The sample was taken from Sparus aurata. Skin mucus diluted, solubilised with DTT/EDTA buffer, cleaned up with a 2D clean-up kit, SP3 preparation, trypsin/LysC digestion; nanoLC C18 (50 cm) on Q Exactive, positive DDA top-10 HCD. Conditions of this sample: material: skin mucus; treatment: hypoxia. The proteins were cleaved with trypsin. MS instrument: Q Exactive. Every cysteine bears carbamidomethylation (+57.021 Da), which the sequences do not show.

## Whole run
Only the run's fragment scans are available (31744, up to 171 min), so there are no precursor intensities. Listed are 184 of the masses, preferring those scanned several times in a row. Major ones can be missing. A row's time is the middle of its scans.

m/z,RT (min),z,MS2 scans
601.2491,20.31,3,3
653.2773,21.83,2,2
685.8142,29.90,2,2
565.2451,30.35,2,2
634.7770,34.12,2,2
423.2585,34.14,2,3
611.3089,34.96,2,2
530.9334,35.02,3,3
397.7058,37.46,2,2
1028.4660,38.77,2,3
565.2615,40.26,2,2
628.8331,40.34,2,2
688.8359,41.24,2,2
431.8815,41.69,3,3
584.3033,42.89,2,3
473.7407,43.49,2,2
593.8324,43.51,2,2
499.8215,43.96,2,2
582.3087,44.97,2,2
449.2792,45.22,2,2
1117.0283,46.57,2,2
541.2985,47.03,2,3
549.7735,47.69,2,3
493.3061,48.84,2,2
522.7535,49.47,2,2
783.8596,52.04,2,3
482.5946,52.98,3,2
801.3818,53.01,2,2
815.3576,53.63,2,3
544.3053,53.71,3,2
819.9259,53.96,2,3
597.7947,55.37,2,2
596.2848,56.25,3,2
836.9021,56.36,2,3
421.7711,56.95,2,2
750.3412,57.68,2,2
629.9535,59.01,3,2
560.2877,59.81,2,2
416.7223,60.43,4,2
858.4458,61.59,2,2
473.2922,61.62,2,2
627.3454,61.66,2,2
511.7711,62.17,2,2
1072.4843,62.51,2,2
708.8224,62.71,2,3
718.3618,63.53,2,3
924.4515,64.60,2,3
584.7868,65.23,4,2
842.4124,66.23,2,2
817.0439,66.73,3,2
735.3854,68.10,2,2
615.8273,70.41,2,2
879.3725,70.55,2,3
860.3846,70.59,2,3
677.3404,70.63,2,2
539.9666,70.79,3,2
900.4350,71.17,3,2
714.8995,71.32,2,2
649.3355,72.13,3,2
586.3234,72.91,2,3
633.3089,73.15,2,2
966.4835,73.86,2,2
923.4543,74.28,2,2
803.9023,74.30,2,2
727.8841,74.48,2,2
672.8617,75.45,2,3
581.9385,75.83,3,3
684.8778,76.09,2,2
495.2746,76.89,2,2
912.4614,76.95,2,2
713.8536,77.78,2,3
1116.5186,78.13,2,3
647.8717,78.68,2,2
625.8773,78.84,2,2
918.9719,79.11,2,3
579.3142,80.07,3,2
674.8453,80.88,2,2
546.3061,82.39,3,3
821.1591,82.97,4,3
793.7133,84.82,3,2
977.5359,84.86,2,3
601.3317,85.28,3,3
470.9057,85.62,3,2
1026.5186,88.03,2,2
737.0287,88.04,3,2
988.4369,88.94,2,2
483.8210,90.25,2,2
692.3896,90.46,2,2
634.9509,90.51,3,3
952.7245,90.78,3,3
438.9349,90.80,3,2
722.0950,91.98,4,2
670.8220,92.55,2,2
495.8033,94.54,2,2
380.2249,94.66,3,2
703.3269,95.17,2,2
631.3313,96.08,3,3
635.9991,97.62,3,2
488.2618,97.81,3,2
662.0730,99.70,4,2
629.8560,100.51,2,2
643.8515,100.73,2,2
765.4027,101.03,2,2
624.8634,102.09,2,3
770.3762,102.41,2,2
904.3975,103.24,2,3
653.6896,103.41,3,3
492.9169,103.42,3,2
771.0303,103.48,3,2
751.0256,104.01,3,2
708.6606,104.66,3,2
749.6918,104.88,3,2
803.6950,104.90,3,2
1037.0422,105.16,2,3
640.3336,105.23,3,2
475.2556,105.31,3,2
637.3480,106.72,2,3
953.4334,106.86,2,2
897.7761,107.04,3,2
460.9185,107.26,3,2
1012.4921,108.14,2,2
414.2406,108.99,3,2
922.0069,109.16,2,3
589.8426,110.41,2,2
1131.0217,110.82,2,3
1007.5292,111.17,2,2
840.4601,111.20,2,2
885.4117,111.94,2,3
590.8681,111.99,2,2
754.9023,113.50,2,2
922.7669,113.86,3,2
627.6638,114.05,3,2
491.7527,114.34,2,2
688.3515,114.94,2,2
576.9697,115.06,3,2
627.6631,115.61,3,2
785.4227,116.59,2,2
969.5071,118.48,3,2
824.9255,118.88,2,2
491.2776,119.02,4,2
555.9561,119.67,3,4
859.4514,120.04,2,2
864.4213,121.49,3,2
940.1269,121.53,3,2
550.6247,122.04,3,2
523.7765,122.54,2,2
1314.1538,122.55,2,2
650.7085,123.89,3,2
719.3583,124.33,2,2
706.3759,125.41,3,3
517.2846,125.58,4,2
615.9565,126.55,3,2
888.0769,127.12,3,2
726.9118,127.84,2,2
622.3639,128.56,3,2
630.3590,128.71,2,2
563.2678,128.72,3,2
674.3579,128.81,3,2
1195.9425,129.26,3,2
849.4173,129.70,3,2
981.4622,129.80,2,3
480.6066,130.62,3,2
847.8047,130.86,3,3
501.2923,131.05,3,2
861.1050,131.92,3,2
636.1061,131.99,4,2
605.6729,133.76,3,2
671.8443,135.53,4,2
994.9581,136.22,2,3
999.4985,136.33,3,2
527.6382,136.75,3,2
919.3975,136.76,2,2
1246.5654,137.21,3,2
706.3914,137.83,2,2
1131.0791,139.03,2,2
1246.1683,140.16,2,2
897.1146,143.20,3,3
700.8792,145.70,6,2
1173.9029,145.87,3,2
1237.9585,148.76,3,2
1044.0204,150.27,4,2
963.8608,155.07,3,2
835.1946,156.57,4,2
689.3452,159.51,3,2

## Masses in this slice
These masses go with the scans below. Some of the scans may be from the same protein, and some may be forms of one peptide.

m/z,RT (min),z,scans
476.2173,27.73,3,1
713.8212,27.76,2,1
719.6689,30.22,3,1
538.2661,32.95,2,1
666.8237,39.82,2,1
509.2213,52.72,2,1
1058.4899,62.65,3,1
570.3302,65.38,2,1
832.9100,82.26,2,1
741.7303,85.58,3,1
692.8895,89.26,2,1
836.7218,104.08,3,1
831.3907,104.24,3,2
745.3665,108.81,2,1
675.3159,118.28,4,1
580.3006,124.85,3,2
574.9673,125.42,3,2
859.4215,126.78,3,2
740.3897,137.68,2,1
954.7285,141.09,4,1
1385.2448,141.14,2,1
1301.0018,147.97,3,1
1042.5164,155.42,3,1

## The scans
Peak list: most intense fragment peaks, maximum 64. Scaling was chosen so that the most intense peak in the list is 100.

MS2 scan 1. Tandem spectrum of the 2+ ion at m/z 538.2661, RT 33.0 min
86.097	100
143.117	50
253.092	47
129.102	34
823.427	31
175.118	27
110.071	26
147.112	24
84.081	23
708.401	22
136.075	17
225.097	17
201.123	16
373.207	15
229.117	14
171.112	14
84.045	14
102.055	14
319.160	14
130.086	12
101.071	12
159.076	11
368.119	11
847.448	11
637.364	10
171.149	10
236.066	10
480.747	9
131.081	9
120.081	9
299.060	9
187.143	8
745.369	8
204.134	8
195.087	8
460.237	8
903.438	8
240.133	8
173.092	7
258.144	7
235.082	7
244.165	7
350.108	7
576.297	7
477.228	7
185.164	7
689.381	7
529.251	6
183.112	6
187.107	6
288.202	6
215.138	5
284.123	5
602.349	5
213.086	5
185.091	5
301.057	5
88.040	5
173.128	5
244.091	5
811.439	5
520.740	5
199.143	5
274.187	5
Match: DHDASVYLR, fairly high
Protein: Sarcosine dehydrogenase, mitochondrial (SARDH, A0A671X3W7)
Annotation:
mz,ion
175.118,y1
288.202,y2
637.364,y5
708.401,y6
823.427,y7
480.747,y8²⁺
253.092,b2
368.119,b3
235.082,b2-H2O
350.108,b3-H2O
88.040,a1
225.097,a2
529.251,precursor-H2O²⁺
131.081,internal-AS-CO
159.076,internal-AS
187.107,internal-SV
240.133,internal-ASV-H2O
258.144,internal-ASV
86.097,immonium L/I
110.071,immonium H
136.075,immonium Y

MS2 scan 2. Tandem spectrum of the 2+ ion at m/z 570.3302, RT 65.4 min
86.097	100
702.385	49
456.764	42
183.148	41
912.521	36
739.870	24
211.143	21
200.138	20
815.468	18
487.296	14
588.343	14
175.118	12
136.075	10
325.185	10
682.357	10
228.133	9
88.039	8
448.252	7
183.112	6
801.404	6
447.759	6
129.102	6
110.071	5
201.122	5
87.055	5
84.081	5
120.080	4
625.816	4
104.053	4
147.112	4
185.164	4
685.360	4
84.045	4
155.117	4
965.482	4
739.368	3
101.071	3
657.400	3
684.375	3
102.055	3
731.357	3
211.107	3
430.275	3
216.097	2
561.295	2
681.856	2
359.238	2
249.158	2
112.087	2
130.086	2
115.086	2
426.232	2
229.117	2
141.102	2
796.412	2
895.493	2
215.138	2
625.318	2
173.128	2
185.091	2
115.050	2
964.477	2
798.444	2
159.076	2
Match: GGIPLNTGAALR, high
Protein: VWFA domain-containing protein (A0A671VBJ5)
Annotation:
mz,ion
175.118,y1
359.238,y3
430.275,y4
487.296,y5
588.343,y6
702.385,y7
815.468,y8
912.521,y9
456.764,y9²⁺
115.050,b2
228.133,b3
325.185,b4
684.375,y7-H2O
685.360,y7-NH3
798.444,y8-NH3
895.493,y9-NH3
447.759,y9-H2O²⁺
448.252,y9-NH3²⁺
87.055,a2
200.138,a3
159.076,internal-TG
183.148,internal-IP-CO
211.143,internal-IP
216.097,internal-NT
426.232,internal-PLNT
86.097,immonium L/I
112.087,immonium R-NH3

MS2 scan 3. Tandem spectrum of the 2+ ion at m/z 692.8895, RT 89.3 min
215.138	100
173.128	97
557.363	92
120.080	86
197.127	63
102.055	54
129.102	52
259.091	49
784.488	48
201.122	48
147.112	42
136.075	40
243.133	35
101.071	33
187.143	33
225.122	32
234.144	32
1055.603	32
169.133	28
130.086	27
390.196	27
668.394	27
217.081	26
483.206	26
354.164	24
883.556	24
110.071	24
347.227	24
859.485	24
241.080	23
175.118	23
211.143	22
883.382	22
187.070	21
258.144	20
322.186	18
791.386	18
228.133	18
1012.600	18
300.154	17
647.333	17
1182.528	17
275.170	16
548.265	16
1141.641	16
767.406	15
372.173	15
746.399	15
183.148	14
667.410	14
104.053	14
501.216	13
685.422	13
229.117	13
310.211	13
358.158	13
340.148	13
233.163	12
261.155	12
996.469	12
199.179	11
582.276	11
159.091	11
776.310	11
Match: TDIPVIVVGTQDK, fairly high
Protein: ArfGAP with GTPase domain, ankyrin repeat and PH domain 2 (AGAP2, A0A671V330)
Annotation:
mz,ion
147.112,y1
390.196,y3
548.265,y5
647.333,y6
746.399,y7
859.485,y8
1055.603,y10
217.081,b2
129.102,y1-H2O
130.086,y1-NH3
101.071,immonium Q
Likely interfering peptide: ELEEVVQPIISK, charge 2, m/z 692.39; its peaks: y2 234.144, b2 243.133, y3 347.227, b3 372.173, b4 501.216, y5 557.363, y6 685.422, y7 784.488, y8 883.556, y9 1012.600, y10 1141.641

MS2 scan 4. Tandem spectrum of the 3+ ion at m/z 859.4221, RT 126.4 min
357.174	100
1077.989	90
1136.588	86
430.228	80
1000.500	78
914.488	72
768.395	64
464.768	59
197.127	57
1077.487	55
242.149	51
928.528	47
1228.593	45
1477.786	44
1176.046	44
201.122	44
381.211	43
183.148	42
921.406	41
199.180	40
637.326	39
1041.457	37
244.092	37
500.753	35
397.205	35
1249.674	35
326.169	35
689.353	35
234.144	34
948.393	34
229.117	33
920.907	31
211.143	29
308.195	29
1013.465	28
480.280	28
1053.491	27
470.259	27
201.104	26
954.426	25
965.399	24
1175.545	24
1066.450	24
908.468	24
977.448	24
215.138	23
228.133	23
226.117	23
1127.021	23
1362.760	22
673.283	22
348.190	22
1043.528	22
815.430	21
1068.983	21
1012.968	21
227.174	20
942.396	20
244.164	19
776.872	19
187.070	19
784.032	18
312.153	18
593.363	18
Match: LLPVEALCEYDTEDGQILRGER, fairly high
Protein: Periplakin (PPL, A0A671V0I1)
Annotation:
mz,ion
928.528,y8
464.768,y8²⁺
637.326,y11²⁺
920.907,y15²⁺
977.448,y16²⁺
1012.968,y17²⁺
1077.487,y18²⁺
1127.021,y19²⁺
1175.545,y20²⁺
784.032,y20³⁺
227.174,b2
1068.983,y18-NH3²⁺
199.180,a2
921.406,y15²⁺ iso1
1013.465,y17²⁺ iso1
1077.989,y18²⁺ iso1
1176.046,y20²⁺ iso1

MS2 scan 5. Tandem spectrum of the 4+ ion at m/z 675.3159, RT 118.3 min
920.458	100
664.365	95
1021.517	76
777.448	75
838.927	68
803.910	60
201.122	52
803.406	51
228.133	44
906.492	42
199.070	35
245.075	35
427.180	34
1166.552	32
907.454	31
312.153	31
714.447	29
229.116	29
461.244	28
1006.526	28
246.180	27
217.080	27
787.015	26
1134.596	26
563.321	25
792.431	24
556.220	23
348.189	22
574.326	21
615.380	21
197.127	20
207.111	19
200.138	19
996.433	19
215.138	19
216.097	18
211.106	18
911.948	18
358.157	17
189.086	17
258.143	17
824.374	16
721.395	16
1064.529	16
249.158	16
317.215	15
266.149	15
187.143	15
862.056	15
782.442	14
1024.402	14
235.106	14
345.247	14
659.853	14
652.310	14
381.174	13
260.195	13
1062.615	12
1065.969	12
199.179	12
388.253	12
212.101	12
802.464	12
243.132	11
Match: VQISAAHTDEDIDHCVDAFIQTGR, fairly high
Protein: 2-amino-3-ketobutyrate coenzyme A ligase, mitochondrial (GCAT, A0A671YMF8)
Annotation:
mz,ion
461.244,y4
574.326,y5
721.395,y6
792.431,y7
907.454,y8
1006.526,y9
1166.552,y10
652.310,y11²⁺
996.433,y17²⁺
824.374,y22³⁺
228.133,b2
211.106,b2-NH3
200.138,a2

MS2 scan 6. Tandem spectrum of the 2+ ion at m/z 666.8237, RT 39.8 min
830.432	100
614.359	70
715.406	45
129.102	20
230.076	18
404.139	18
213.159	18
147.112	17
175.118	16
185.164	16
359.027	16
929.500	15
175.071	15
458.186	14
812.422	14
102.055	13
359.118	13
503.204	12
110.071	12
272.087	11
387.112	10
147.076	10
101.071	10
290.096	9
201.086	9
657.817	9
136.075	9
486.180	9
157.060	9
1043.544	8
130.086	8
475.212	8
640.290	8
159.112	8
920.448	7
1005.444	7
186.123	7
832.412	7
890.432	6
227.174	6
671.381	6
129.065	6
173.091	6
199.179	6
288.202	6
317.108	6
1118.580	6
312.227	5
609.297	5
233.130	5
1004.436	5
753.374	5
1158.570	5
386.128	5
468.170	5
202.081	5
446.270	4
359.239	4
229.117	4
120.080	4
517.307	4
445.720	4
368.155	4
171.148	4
Match: SSDNVDTPASALR, high
Protein: VWFA domain-containing protein (A0A671VBJ5)
Annotation:
mz,ion
175.118,y1
288.202,y2
359.239,y3
446.270,y4
517.307,y5
614.359,y6
715.406,y7
830.432,y8
929.500,y9
1043.544,y10
1158.570,y11
175.071,b2
290.096,b3
404.139,b4
503.204,b5
812.422,y8-H2O
157.060,b2-H2O
272.087,b3-H2O
386.128,b4-H2O
387.112,b4-NH3
486.180,b5-NH3
147.076,a2
475.212,a5
657.817,precursor-H2O²⁺
202.081,internal-DN-CO
230.076,internal-DN
317.108,internal-SDN

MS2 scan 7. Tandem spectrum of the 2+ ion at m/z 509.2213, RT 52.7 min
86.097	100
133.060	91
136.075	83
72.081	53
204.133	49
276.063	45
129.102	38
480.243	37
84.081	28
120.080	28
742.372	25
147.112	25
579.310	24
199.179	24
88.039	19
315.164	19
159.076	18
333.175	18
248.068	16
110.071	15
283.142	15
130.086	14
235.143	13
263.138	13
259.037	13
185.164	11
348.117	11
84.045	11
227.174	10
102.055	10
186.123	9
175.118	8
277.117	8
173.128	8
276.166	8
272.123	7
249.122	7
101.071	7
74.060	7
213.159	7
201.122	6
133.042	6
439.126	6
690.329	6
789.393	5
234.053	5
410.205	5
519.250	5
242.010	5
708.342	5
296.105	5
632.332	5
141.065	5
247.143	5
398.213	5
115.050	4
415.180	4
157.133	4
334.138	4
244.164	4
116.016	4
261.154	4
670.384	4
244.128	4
Match: DCYVFEGK, high
Protein: Cytosolic phospholipase A2 gamma-like (LOC115595921, A0A671V3Z8)
Annotation:
mz,ion
147.112,y1
204.133,y2
333.175,y3
480.243,y4
579.310,y5
742.372,y6
276.063,b2
439.126,b3
129.102,y1-H2O
130.086,y1-NH3
186.123,y2-H2O
315.164,y3-H2O
88.039,a1
248.068,a2
235.143,internal-YV-CO
247.143,internal-VF
249.122,internal-FE-CO
263.138,internal-YV
277.117,internal-FE
334.138,internal-FEG
410.205,internal-YVF
72.081,immonium V
84.045,immonium E-H2O
84.081,immonium K-NH3
102.055,immonium E
120.080,immonium F
133.042,immonium C(cam)
136.075,immonium Y

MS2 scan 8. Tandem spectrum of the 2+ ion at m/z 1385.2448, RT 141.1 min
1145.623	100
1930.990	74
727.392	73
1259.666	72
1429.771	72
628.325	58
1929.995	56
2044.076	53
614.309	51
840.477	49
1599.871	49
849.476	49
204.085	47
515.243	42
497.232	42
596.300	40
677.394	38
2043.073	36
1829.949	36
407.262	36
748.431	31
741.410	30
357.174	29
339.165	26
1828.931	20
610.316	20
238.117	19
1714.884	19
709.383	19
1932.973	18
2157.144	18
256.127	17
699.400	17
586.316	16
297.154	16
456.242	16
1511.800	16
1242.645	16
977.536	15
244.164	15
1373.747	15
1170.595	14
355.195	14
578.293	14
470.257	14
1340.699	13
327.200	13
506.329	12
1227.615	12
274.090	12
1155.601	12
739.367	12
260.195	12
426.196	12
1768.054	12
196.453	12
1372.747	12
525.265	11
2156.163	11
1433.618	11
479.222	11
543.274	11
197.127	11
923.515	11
Match: VPSATSAIITNDGIGINPAQTAGNVFLK, high
Protein: Ubiquitin-fold modifier 1 (UFM1, A0A671WNM5)
Annotation:
mz,ion
260.195,y2
407.262,y3
506.329,y4
677.394,y6
748.431,y7
849.476,y8
977.536,y9
1145.623,y11
1259.666,y12
1372.747,y13
1429.771,y14
1599.871,y16
1828.931,y18
1929.995,y19
2043.073,y20
2156.163,y21
197.127,b2
355.195,b4
456.242,b5
543.274,b6
614.309,b7
727.392,b8
840.477,b9
1170.595,b12
1227.615,b13
1340.699,b14
1242.645,y12-NH3
525.265,b6-H2O
596.300,b7-H2O
709.383,b8-H2O
923.515,b10-H2O
327.200,a4
586.316,a7
699.400,a8
238.117,internal-PSA-H2O
256.127,internal-PSA
297.154,internal-PAQ
357.174,internal-PSAT
515.243,internal-PSATSA
1373.747,y13 iso1
1829.949,y18 iso1
1930.990,y19 iso1
2044.076,y20 iso1

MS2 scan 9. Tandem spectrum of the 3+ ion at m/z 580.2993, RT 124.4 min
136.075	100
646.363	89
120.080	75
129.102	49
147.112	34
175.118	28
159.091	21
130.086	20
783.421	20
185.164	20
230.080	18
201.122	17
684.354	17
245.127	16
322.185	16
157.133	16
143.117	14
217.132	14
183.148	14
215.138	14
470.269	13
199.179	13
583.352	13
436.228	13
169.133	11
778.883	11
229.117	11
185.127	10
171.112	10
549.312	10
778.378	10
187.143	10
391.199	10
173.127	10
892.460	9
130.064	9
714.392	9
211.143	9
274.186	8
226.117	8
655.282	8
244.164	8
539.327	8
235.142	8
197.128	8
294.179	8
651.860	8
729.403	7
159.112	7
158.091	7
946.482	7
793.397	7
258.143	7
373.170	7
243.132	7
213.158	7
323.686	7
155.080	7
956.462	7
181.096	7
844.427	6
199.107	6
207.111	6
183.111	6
Match: DKEPTIVYM[Oxidation]PLFNR, high
Protein: Cytosolic phospholipase A2 gamma-like (LOC115595921, A0A671V3Z8)
Annotation:
mz,ion
175.118,y1
436.228,y3
549.312,y4
646.363,y5
323.686,y5²⁺
793.397,y6
956.462,y7
373.170,b3
684.354,b6
783.421,b7
946.482,b8
158.091,y1-NH3
729.403,y6-CH4SO
892.460,y7-CH4SO
226.117,b2-H2O
171.112,internal-PT-CO
181.096,internal-PT-H2O
183.148,internal-PL-CO
185.164,internal-IV-CO
187.143,internal-TI-CO
197.128,internal-TI-H2O
199.107,internal-PT
211.143,internal-PL
213.158,internal-IV
215.138,internal-TI
258.143,internal-KE
120.080,immonium F
136.075,immonium Y

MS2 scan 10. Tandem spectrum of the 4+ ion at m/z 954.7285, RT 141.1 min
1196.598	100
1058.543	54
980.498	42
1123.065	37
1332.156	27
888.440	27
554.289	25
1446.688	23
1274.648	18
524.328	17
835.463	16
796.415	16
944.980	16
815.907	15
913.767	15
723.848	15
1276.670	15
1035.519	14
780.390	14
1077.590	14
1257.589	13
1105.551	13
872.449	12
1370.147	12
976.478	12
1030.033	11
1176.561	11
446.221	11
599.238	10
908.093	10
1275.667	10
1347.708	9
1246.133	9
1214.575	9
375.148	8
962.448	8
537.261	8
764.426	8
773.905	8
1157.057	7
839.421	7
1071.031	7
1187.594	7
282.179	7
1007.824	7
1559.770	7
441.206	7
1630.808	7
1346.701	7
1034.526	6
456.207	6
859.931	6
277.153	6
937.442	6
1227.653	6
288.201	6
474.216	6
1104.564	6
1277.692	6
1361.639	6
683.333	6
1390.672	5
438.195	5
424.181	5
Match: LEPGTANLPLAPQSNGDAYYLAIGGGVAEHNWNHIR, fairly high
Protein: Sarcosine dehydrogenase, mitochondrial (SARDH, A0A671X3W7)
Annotation:
mz,ion
288.201,y2
839.421,y6
976.478,y7
1176.561,y9
1446.688,y13
723.848,y13²⁺
1559.770,y14
780.390,y14²⁺
1630.808,y15
815.907,y15²⁺
872.449,y16²⁺
1035.519,y18²⁺
1071.031,y19²⁺
1157.057,y21²⁺
1257.589,y23²⁺
1370.147,y25²⁺
913.767,y25³⁺
937.442,y26³⁺
683.333,b7
796.415,b8
1077.590,b11
944.980,y17-H2O²⁺
1361.639,y25-NH3²⁺
282.179,internal-PLA
441.206,internal-PGTAN
554.289,internal-PGTANL
599.238,internal-PQSNGD

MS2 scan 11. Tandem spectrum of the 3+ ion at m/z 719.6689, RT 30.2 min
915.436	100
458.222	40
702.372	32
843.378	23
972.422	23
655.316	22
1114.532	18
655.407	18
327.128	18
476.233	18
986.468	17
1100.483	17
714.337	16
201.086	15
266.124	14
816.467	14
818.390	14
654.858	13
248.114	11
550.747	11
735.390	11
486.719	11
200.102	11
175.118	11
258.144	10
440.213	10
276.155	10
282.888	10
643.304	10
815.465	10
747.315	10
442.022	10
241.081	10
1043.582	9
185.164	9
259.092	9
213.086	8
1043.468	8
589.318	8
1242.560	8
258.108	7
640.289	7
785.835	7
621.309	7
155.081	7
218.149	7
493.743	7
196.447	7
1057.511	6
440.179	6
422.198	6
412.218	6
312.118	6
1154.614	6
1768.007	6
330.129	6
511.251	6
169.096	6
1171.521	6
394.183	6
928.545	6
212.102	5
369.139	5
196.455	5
Match: KQEQEAEEAGAAPNDIAEEK, high
Protein: Pdgfa associated protein 1b (PDAP1, A0A671WAJ4)
Annotation:
mz,ion
276.155,y2
476.233,y4
589.318,y5
818.390,y7
915.436,y8
458.222,y8²⁺
986.468,y9
493.743,y9²⁺
1057.511,y10
1114.532,y11
643.304,b5
714.337,b6
843.378,b7
422.198,b7²⁺
972.422,b8
486.719,b8²⁺
1043.468,b9
1100.483,b10
550.747,b10²⁺
1171.521,b11
1242.560,b12
258.144,y2-H2O
169.096,internal-AP
200.102,internal-AGA
201.086,internal-EA
212.102,internal-PN
241.081,internal-EE-H2O
258.108,internal-QE
259.092,internal-EE
312.118,internal-EAE-H2O
327.128,internal-PND
330.129,internal-EAE
440.213,internal-PNDI
511.251,internal-PNDIA
640.289,internal-PNDIAE
Likely interfering peptide: GAHQNIIPASTGAAK, charge 2, m/z 718.39; its peaks: y2 218.149, b3 266.124, b4 394.183, b6 621.309, y8 702.372, y9 815.465, y10 928.545

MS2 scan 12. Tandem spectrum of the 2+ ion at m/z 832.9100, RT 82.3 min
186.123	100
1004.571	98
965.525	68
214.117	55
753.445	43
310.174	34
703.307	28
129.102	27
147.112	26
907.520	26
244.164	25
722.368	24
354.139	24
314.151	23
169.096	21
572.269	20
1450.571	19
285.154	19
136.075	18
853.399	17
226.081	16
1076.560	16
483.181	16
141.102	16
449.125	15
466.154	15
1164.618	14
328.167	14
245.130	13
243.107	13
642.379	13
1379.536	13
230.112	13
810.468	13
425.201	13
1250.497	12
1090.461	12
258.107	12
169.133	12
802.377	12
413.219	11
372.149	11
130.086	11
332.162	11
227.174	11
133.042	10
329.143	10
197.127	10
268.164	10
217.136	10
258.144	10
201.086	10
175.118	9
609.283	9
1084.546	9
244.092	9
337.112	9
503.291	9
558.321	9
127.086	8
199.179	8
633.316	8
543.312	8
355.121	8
Match: ENQEAQPDPLGELPK, high
Protein: La ribonucleoprotein 1B (larp1b, A0A671XEP1)
Annotation:
mz,ion
147.112,y1
244.164,y2
543.312,y5
753.445,y7
965.525,y9
1164.618,y11
244.092,b2
372.149,b3
129.102,y1-H2O
130.086,y1-NH3
1076.560,y10-NH3
226.081,b2-H2O
354.139,b3-H2O
355.121,b3-NH3
483.181,b4-H2O
268.164,internal-PLG
329.143,internal-QEA
609.283,internal-PDPLGE
Likely interfering peptide: NVAECCQVMFDYK, charge 2, m/z 832.35; its peaks: b2 214.117, b3 285.154, y2 310.174, y3 425.201, y4 572.269, y5 703.307, y6 802.377, y8 1090.461, y9 1250.497, y10 1379.536, y11 1450.571

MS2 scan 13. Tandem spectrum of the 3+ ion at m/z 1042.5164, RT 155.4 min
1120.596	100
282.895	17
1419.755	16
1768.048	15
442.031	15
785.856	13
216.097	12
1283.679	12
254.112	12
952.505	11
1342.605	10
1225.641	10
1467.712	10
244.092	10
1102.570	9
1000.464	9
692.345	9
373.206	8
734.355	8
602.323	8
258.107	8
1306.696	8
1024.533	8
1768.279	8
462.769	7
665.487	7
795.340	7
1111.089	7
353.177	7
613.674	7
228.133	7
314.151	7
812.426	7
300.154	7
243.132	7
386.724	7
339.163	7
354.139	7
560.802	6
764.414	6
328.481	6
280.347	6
Match: EGLAWLDSQAAGESQYWLPALFSELTSR, low
Protein: Vacuolar-sorting protein SNF8 (SNF8, A0A671WU69), if the peptide is right
Annotation:
mz,ion
952.505,y8
1120.596,y10
560.802,y10²⁺
1419.755,y12
300.154,b3
1000.464,b9
353.177,b4-H2O
258.107,internal-AGE

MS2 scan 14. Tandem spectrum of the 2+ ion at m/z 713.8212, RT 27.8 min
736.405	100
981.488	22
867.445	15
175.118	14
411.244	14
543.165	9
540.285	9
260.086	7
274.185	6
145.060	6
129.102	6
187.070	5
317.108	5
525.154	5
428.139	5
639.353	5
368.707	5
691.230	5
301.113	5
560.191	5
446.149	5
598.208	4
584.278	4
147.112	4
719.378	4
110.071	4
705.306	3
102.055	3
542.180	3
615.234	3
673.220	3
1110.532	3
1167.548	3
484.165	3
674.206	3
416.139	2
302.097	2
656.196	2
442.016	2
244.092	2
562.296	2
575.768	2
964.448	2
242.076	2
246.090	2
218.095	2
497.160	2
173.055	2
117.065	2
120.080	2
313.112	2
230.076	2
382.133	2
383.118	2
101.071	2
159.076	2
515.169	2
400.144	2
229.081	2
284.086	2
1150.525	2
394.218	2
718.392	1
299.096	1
Match: SGDGENMPVEHVR, high
Protein: Cytoplasmic FMR1-interacting protein (CYFIP1, A0A671VRQ2)
Annotation:
mz,ion
175.118,y1
274.185,y2
411.244,y3
540.285,y4
639.353,y5
736.405,y6
368.707,y6²⁺
867.445,y7
981.488,y8
1110.532,y9
1167.548,y10
584.278,y10²⁺
145.060,b2
260.086,b3
317.108,b4
446.149,b5
560.191,b6
691.230,b7
394.218,y3-NH3
718.392,y6-H2O
719.378,y6-NH3
1150.525,y10-NH3
575.768,y10-NH3²⁺
242.076,b3-H2O
299.096,b4-H2O
428.139,b5-H2O
542.180,b6-H2O
543.165,b6-NH3
673.220,b7-H2O
674.206,b7-NH3
117.065,a2
705.306,precursor-NH3²⁺
159.076,internal-GE-CO
173.055,internal-GD
187.070,internal-GE
218.095,internal-NM-CO
230.076,internal-GDG
244.092,internal-EN
246.090,internal-NM
284.086,internal-DGE-H2O
301.113,internal-GEN
302.097,internal-DGE
416.139,internal-DGEN
562.296,internal-PVEHV
102.055,immonium E
110.071,immonium H

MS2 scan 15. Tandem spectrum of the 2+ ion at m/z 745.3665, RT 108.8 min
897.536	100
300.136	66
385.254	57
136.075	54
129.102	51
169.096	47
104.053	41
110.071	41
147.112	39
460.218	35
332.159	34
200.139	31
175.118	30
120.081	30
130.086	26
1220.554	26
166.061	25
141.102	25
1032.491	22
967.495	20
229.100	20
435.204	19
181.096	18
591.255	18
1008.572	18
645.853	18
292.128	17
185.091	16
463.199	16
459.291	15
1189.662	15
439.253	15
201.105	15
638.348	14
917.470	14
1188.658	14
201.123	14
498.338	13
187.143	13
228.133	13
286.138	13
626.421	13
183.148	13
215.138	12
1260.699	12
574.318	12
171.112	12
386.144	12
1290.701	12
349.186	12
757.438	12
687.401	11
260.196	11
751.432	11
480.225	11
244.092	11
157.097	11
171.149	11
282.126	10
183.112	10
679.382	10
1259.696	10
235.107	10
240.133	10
Match: LGVGMDCCVIPLR, high
Protein: selenide, water dikinase (SEPHS2, A0A671TV49)
Annotation:
mz,ion
175.118,y1
385.254,y3
498.338,y4
757.438,y6
917.470,y7
1032.491,y8
1220.554,y10
171.112,b2
104.053,immonium M
Likely interfering peptide: MPAYQPLLDQAIK, charge 2, m/z 744.40; its peaks: y1 147.112, b2 229.100, y2 260.196, b3 300.136, y4 459.291, b4 463.199, y5 574.318, b5 591.255, y6 687.401, y8 897.536, y10 1188.658, y11 1259.696

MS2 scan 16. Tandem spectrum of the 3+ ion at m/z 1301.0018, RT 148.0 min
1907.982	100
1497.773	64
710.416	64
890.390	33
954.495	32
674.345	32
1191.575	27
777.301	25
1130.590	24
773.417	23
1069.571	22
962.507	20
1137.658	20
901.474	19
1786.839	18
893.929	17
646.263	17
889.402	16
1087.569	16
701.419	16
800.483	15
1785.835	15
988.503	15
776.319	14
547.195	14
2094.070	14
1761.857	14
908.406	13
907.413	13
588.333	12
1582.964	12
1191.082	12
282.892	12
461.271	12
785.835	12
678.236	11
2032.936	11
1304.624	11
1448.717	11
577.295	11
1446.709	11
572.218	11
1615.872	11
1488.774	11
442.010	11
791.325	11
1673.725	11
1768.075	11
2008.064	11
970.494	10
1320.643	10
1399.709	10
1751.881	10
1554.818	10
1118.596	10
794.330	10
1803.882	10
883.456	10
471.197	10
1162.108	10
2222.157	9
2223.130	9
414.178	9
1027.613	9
Match: VMGNGFGMIPVGGSYLVQSVPAELNMDHTVVLQLAEK, fairly high
Protein: Vacuolar-sorting protein SNF8 (SNF8, A0A671WU69)
Annotation:
mz,ion
588.333,y5
701.419,y6
800.483,y7
1137.658,y10
1497.773,y13
1907.982,y17
954.495,y17²⁺
2094.070,y19
2222.157,y20
1399.709,y26²⁺
794.330,b8
907.413,b9
1488.774,y28-H2O²⁺
646.263,b7-NH3
776.319,b8-H2O
777.301,b8-NH3
889.402,b9-H2O
890.390,b9-NH3

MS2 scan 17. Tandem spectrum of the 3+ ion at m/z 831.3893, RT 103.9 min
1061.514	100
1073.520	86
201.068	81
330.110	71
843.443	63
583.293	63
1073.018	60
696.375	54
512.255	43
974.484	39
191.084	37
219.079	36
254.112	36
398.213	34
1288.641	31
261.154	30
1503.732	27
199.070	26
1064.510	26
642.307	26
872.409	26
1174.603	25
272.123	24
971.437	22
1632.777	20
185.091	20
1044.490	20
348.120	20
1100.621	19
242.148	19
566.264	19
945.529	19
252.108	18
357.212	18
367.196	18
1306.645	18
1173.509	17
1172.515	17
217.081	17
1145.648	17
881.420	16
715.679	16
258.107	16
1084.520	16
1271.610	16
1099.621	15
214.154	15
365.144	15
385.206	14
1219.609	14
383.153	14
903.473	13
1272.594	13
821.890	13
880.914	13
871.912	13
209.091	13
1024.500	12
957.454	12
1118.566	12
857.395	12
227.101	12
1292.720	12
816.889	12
Match: MSEPSSIQESQNLSMFLANHNK, high
Protein: Cytoplasmic FMR1-interacting protein (CYFIP1, A0A671VRQ2)
Annotation:
mz,ion
261.154,y2
398.213,y3
512.255,y4
583.293,y5
696.375,y6
843.443,y7
974.484,y8
1061.514,y9
1174.603,y10
1288.641,y11
1503.732,y13
1632.777,y14
816.889,y14²⁺
880.914,y15²⁺
1024.500,y18²⁺
1073.018,y19²⁺
715.679,y19³⁺
219.079,b2
348.120,b3
566.264,y5-NH3
957.454,y8-NH3
1044.490,y9-NH3
1271.610,y11-NH3
871.912,y15-H2O²⁺
872.409,y15-NH3²⁺
1064.510,y19-NH3²⁺
201.068,b2-H2O
330.110,b3-H2O
191.084,a2
185.091,internal-PS
199.070,internal-SE-H2O
209.091,internal-EP-H2O
214.154,internal-IQ-CO
217.081,internal-SE
227.101,internal-EP
242.148,internal-IQ
252.108,internal-NH
254.112,internal-PSS-H2O
258.107,internal-QE
272.123,internal-PSS
385.206,internal-PSSI
642.307,internal-PSSIQE
881.420,y15²⁺ iso1
1073.520,y19²⁺ iso1

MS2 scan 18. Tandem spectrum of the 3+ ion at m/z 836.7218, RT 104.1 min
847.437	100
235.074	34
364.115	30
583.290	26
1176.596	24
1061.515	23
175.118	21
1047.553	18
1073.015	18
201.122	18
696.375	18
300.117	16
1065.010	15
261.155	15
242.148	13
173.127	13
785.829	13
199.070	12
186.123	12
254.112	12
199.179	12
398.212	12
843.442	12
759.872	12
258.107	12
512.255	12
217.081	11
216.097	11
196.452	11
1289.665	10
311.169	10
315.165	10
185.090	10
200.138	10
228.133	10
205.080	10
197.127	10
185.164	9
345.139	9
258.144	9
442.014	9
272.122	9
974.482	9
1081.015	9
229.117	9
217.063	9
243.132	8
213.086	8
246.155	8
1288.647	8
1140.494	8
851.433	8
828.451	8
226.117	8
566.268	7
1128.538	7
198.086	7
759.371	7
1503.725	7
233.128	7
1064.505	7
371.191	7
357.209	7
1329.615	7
Compared with scan 17, this peptide measures about 16.00 Da heavier. The peaks in common include scan 17's y5, y6, y7, y8, y9, y11, y13 and y19²⁺. Moved by the same mass: scan 17's b2 to 235.074, b3 to 364.115.
Match: M[Oxidation]SEPSSIQESQNLSMFLANHNK, high
Protein: Cytoplasmic FMR1-interacting protein (CYFIP1, A0A671VRQ2)
Annotation:
mz,ion
261.155,y2
398.212,y3
512.255,y4
583.290,y5
696.375,y6
843.442,y7
974.482,y8
1061.515,y9
1288.647,y11
1503.725,y13
1073.015,y19²⁺
235.074,b2
364.115,b3
566.268,y5-NH3
1064.505,y19-NH3²⁺
1128.538,y20-H2O²⁺
217.063,b2-H2O
300.117,b3-CH4SO
254.112,internal-PSS-H2O
272.122,internal-PSS
315.165,internal-NLS
345.139,internal-QES
371.191,internal-IQE
1065.010,y19-NH3²⁺ iso1

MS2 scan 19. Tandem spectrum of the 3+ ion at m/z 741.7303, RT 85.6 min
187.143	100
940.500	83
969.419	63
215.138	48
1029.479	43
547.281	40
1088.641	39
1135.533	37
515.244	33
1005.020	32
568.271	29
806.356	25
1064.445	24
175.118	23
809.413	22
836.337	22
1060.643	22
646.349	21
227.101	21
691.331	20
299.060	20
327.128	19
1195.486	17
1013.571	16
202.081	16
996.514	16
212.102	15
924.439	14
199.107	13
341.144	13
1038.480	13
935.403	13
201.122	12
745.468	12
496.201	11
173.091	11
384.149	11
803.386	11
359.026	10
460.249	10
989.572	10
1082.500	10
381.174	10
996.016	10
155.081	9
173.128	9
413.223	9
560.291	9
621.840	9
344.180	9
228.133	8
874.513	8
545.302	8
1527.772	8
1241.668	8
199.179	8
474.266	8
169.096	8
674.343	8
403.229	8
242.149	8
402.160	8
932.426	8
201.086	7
Match: TLEPVRPPVVPNDYVSSPTR, high
Protein: Abl-interactor 2b (ABI2, A0A671Y3C0)
Annotation:
mz,ion
175.118,y1
460.249,y4
547.281,y5
646.349,y6
809.413,y7
924.439,y8
1038.480,y9
1135.533,y10
568.271,y10²⁺
1527.772,y14
940.500,y17²⁺
1005.020,y18²⁺
215.138,b2
344.180,b3
989.572,b9
1088.641,b10
996.016,y18-H2O²⁺
996.514,y18-NH3²⁺
187.143,a2
1060.643,a10
199.107,internal-PT
212.102,internal-PN
227.101,internal-EP
327.128,internal-PND

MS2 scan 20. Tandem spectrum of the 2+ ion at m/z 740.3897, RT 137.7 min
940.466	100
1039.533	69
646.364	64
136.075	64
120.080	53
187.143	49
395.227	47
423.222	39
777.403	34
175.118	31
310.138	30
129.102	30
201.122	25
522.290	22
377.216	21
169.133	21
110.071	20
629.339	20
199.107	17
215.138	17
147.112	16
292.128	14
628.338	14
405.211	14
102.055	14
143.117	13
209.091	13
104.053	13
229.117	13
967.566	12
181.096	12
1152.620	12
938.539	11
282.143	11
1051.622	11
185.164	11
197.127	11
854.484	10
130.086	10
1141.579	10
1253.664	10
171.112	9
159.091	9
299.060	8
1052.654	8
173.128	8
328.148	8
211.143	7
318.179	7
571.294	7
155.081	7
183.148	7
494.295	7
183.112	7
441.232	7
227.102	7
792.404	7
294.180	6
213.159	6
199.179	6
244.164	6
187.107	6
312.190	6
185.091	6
Match: EPTIVYMPLFNR, high
Protein: Cytosolic phospholipase A2 gamma-like (LOC115595921, A0A671V3Z8)
Annotation:
mz,ion
175.118,y1
646.364,y5
777.403,y6
940.466,y7
1039.533,y8
1152.620,y9
1253.664,y10
227.102,b2
328.148,b3
441.232,b4
629.339,y5-NH3
209.091,b2-H2O
310.138,b3-H2O
423.222,b4-H2O
522.290,b5-H2O
102.055,a1
199.107,a2
183.148,internal-PL-CO
185.164,internal-IV-CO
187.143,internal-TI-CO
197.127,internal-TI-H2O
211.143,internal-PL
213.159,internal-IV
215.138,internal-TI
294.180,internal-PTI-H2O
312.190,internal-PTI
104.053,immonium M
120.080,immonium F
136.075,immonium Y

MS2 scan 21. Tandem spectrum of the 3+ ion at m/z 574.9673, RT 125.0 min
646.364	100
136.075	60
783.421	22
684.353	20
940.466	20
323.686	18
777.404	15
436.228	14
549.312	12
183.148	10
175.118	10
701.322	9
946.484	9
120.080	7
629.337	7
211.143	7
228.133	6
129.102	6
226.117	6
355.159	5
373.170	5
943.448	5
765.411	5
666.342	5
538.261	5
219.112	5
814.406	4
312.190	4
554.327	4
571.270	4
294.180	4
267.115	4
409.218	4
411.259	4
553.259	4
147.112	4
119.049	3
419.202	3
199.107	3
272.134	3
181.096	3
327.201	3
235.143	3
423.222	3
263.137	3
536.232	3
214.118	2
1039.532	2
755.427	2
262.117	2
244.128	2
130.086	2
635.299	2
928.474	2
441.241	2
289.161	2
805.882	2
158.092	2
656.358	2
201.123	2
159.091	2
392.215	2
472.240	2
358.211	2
Compared with scan 9, the neutral mass is about 16.00 Da lighter. Recurring here: that scan's b6, b7, b8, y1, y3, y4, y5 and y5²⁺. Moved by the same mass: that scan's y6 to 777.404, y7 to 940.466.
Match: DKEPTIVYMPLFNR, high
Protein: Cytosolic phospholipase A2 gamma-like (LOC115595921, A0A671V3Z8)
Annotation:
mz,ion
175.118,y1
289.161,y2
436.228,y3
549.312,y4
646.364,y5
323.686,y5²⁺
777.404,y6
940.466,y7
1039.532,y8
244.128,b2
373.170,b3
571.270,b5
684.353,b6
783.421,b7
392.215,b7²⁺
946.484,b8
158.092,y1-NH3
272.134,y2-NH3
419.202,y3-NH3
629.337,y5-NH3
226.117,b2-H2O
355.159,b3-H2O
553.259,b5-H2O
666.342,b6-H2O
765.411,b7-H2O
928.474,b8-H2O
656.358,a6
755.427,a7
181.096,internal-PT-H2O
183.148,internal-PL-CO
199.107,internal-PT
211.143,internal-PL
235.143,internal-VY-CO
262.117,internal-FN
263.137,internal-VY
294.180,internal-PTI-H2O
312.190,internal-PTI
358.211,internal-PLF
411.259,internal-PTIV
120.080,immonium F
136.075,immonium Y

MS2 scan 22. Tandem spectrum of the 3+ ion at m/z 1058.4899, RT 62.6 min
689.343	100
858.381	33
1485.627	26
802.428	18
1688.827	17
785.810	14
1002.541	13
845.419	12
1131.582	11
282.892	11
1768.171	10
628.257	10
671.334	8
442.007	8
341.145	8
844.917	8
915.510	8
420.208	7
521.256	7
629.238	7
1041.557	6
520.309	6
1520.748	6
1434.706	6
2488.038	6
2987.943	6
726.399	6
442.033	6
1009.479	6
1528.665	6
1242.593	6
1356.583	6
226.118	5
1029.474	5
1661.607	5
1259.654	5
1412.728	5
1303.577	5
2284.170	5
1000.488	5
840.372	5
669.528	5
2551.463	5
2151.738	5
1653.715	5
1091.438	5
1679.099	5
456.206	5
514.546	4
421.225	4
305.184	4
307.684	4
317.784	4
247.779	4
Match: KTPDESAEPQDSAEPASSSQESLLPATDASK, fairly high
Protein: La ribonucleoprotein 1B (larp1b, A0A671XEP1)
Annotation:
mz,ion
305.184,y3
420.208,y4
521.256,y5
689.343,y7
802.428,y8
915.510,y9
1002.541,y10
1131.582,y11
1259.654,y12
1520.748,y15
1688.827,y17
844.917,y17²⁺
858.381,b8
1356.583,b13
1485.627,b14
1653.715,b16
671.334,y7-H2O
840.372,b8-H2O
226.118,internal-PQ
341.145,internal-PQD
456.206,internal-PATDA
628.257,internal-PQDSAE
629.238,internal-PDESAE
845.419,y17²⁺ iso1

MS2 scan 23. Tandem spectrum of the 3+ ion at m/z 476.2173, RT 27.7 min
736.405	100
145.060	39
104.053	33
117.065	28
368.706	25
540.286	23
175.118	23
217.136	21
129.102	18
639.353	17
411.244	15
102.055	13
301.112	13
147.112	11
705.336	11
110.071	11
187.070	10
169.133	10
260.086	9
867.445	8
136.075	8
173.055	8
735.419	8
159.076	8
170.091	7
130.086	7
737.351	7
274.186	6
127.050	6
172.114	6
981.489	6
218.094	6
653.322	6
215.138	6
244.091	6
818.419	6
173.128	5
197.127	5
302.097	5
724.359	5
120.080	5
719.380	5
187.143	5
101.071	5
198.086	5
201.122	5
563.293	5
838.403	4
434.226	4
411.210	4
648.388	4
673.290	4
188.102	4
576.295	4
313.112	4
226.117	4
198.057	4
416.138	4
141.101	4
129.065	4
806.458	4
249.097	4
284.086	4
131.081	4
Same neutral mass as scan 14, at another charge and at about the same time. The peaks in common include scan 14's y2, y3, y4, y5, y6, y6²⁺, y7 and y8.
Match: SGDGENMPVEHVR, high
Protein: Cytoplasmic FMR1-interacting protein (CYFIP1, A0A671VRQ2)
Annotation:
mz,ion
175.118,y1
274.186,y2
411.244,y3
540.286,y4
639.353,y5
736.405,y6
368.706,y6²⁺
867.445,y7
434.226,y7²⁺
981.489,y8
145.060,b2
260.086,b3
719.380,y6-NH3
127.050,b2-H2O
117.065,a2
159.076,internal-GE-CO
169.133,internal-PV-CO
173.055,internal-GD
187.070,internal-GE
197.127,internal-PV
244.091,internal-EN
284.086,internal-DGE-H2O
301.112,internal-GEN
302.097,internal-DGE
416.138,internal-DGEN
102.055,immonium E
104.053,immonium M
110.071,immonium H

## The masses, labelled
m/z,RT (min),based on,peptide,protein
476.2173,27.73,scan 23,SGDGENMPVEHVR,CYFIP1
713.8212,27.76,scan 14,SGDGENMPVEHVR,CYFIP1
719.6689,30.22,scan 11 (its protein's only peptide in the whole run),KQEQEAEEAGAAPNDIAEEK,PDAP1 (rests on one peptide)
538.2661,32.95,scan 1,DHDASVYLR,SARDH
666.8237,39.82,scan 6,SSDNVDTPASALR,VWFA domain-containing protein (A0A671VBJ5)
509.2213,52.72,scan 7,DCYVFEGK,Cytosolic phospholipase A2 gamma-like (A0A671V3Z8)
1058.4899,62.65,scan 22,KTPDESAEPQDSAEPASSSQESLLPATDASK,larp1b
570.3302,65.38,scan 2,GGIPLNTGAALR,VWFA domain-containing protein (A0A671VBJ5)
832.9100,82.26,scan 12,ENQEAQPDPLGELPK,larp1b
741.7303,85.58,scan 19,TLEPVRPPVVPNDYVSSPTR,ABI2
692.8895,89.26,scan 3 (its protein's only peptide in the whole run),TDIPVIVVGTQDK,AGAP2 (rests on one peptide)
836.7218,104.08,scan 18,M[Oxidation]SEPSSIQESQNLSMFLANHNK,CYFIP1
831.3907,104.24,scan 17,MSEPSSIQESQNLSMFLANHNK,CYFIP1
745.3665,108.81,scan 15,LGVGMDCCVIPLR,SEPHS2
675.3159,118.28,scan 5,VQISAAHTDEDIDHCVDAFIQTGR,GCAT
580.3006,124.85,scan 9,DKEPTIVYM[Oxidation]PLFNR,Cytosolic phospholipase A2 gamma-like (A0A671V3Z8)
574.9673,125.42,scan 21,DKEPTIVYMPLFNR,Cytosolic phospholipase A2 gamma-like (A0A671V3Z8)
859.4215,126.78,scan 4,LLPVEALCEYDTEDGQILRGER,PPL
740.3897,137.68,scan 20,EPTIVYMPLFNR,Cytosolic phospholipase A2 gamma-like (A0A671V3Z8)
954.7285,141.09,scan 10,LEPGTANLPLAPQSNGDAYYLAIGGGVAEHNWNHIR,SARDH
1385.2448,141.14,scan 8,VPSATSAIITNDGIGINPAQTAGNVFLK,UFM1
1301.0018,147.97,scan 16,VMGNGFGMIPVGGSYLVQSVPAELNMDHTVVLQLAEK,SNF8
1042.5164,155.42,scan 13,EGLAWLDSQAAGESQYWLPALFSELTSR (uncertain),"SNF8, if the peptide is right"

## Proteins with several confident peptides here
- Scans 1 and 10: 2 peptides of Sarcosine dehydrogenase, mitochondrial (SARDH, A0A671X3W7). These scans cover residues 314-322 and 628-663 of its 921 residues.
- Scans 2 and 6: 2 peptides of VWFA domain-containing protein (A0A671VBJ5). These scans cover residues 1236-1247 and 1278-1290 of its 1926 residues.
- Scans 7, 9, 20 and 21: 3 peptides of Cytosolic phospholipase A2 gamma-like (LOC115595921, A0A671V3Z8). These scans cover residues 497-518 of its 577 residues.
- Scans 12 and 22: 2 peptides of La ribonucleoprotein 1B (larp1b, A0A671XEP1). These scans cover residues 202-216 and 506-536 of its 1107 residues.
- Scans 14, 17, 18 and 23: 2 peptides of Cytoplasmic FMR1-interacting protein (CYFIP1, A0A671VRQ2). These scans cover residues 198-219 and 1244-1256 of its 1269 residues.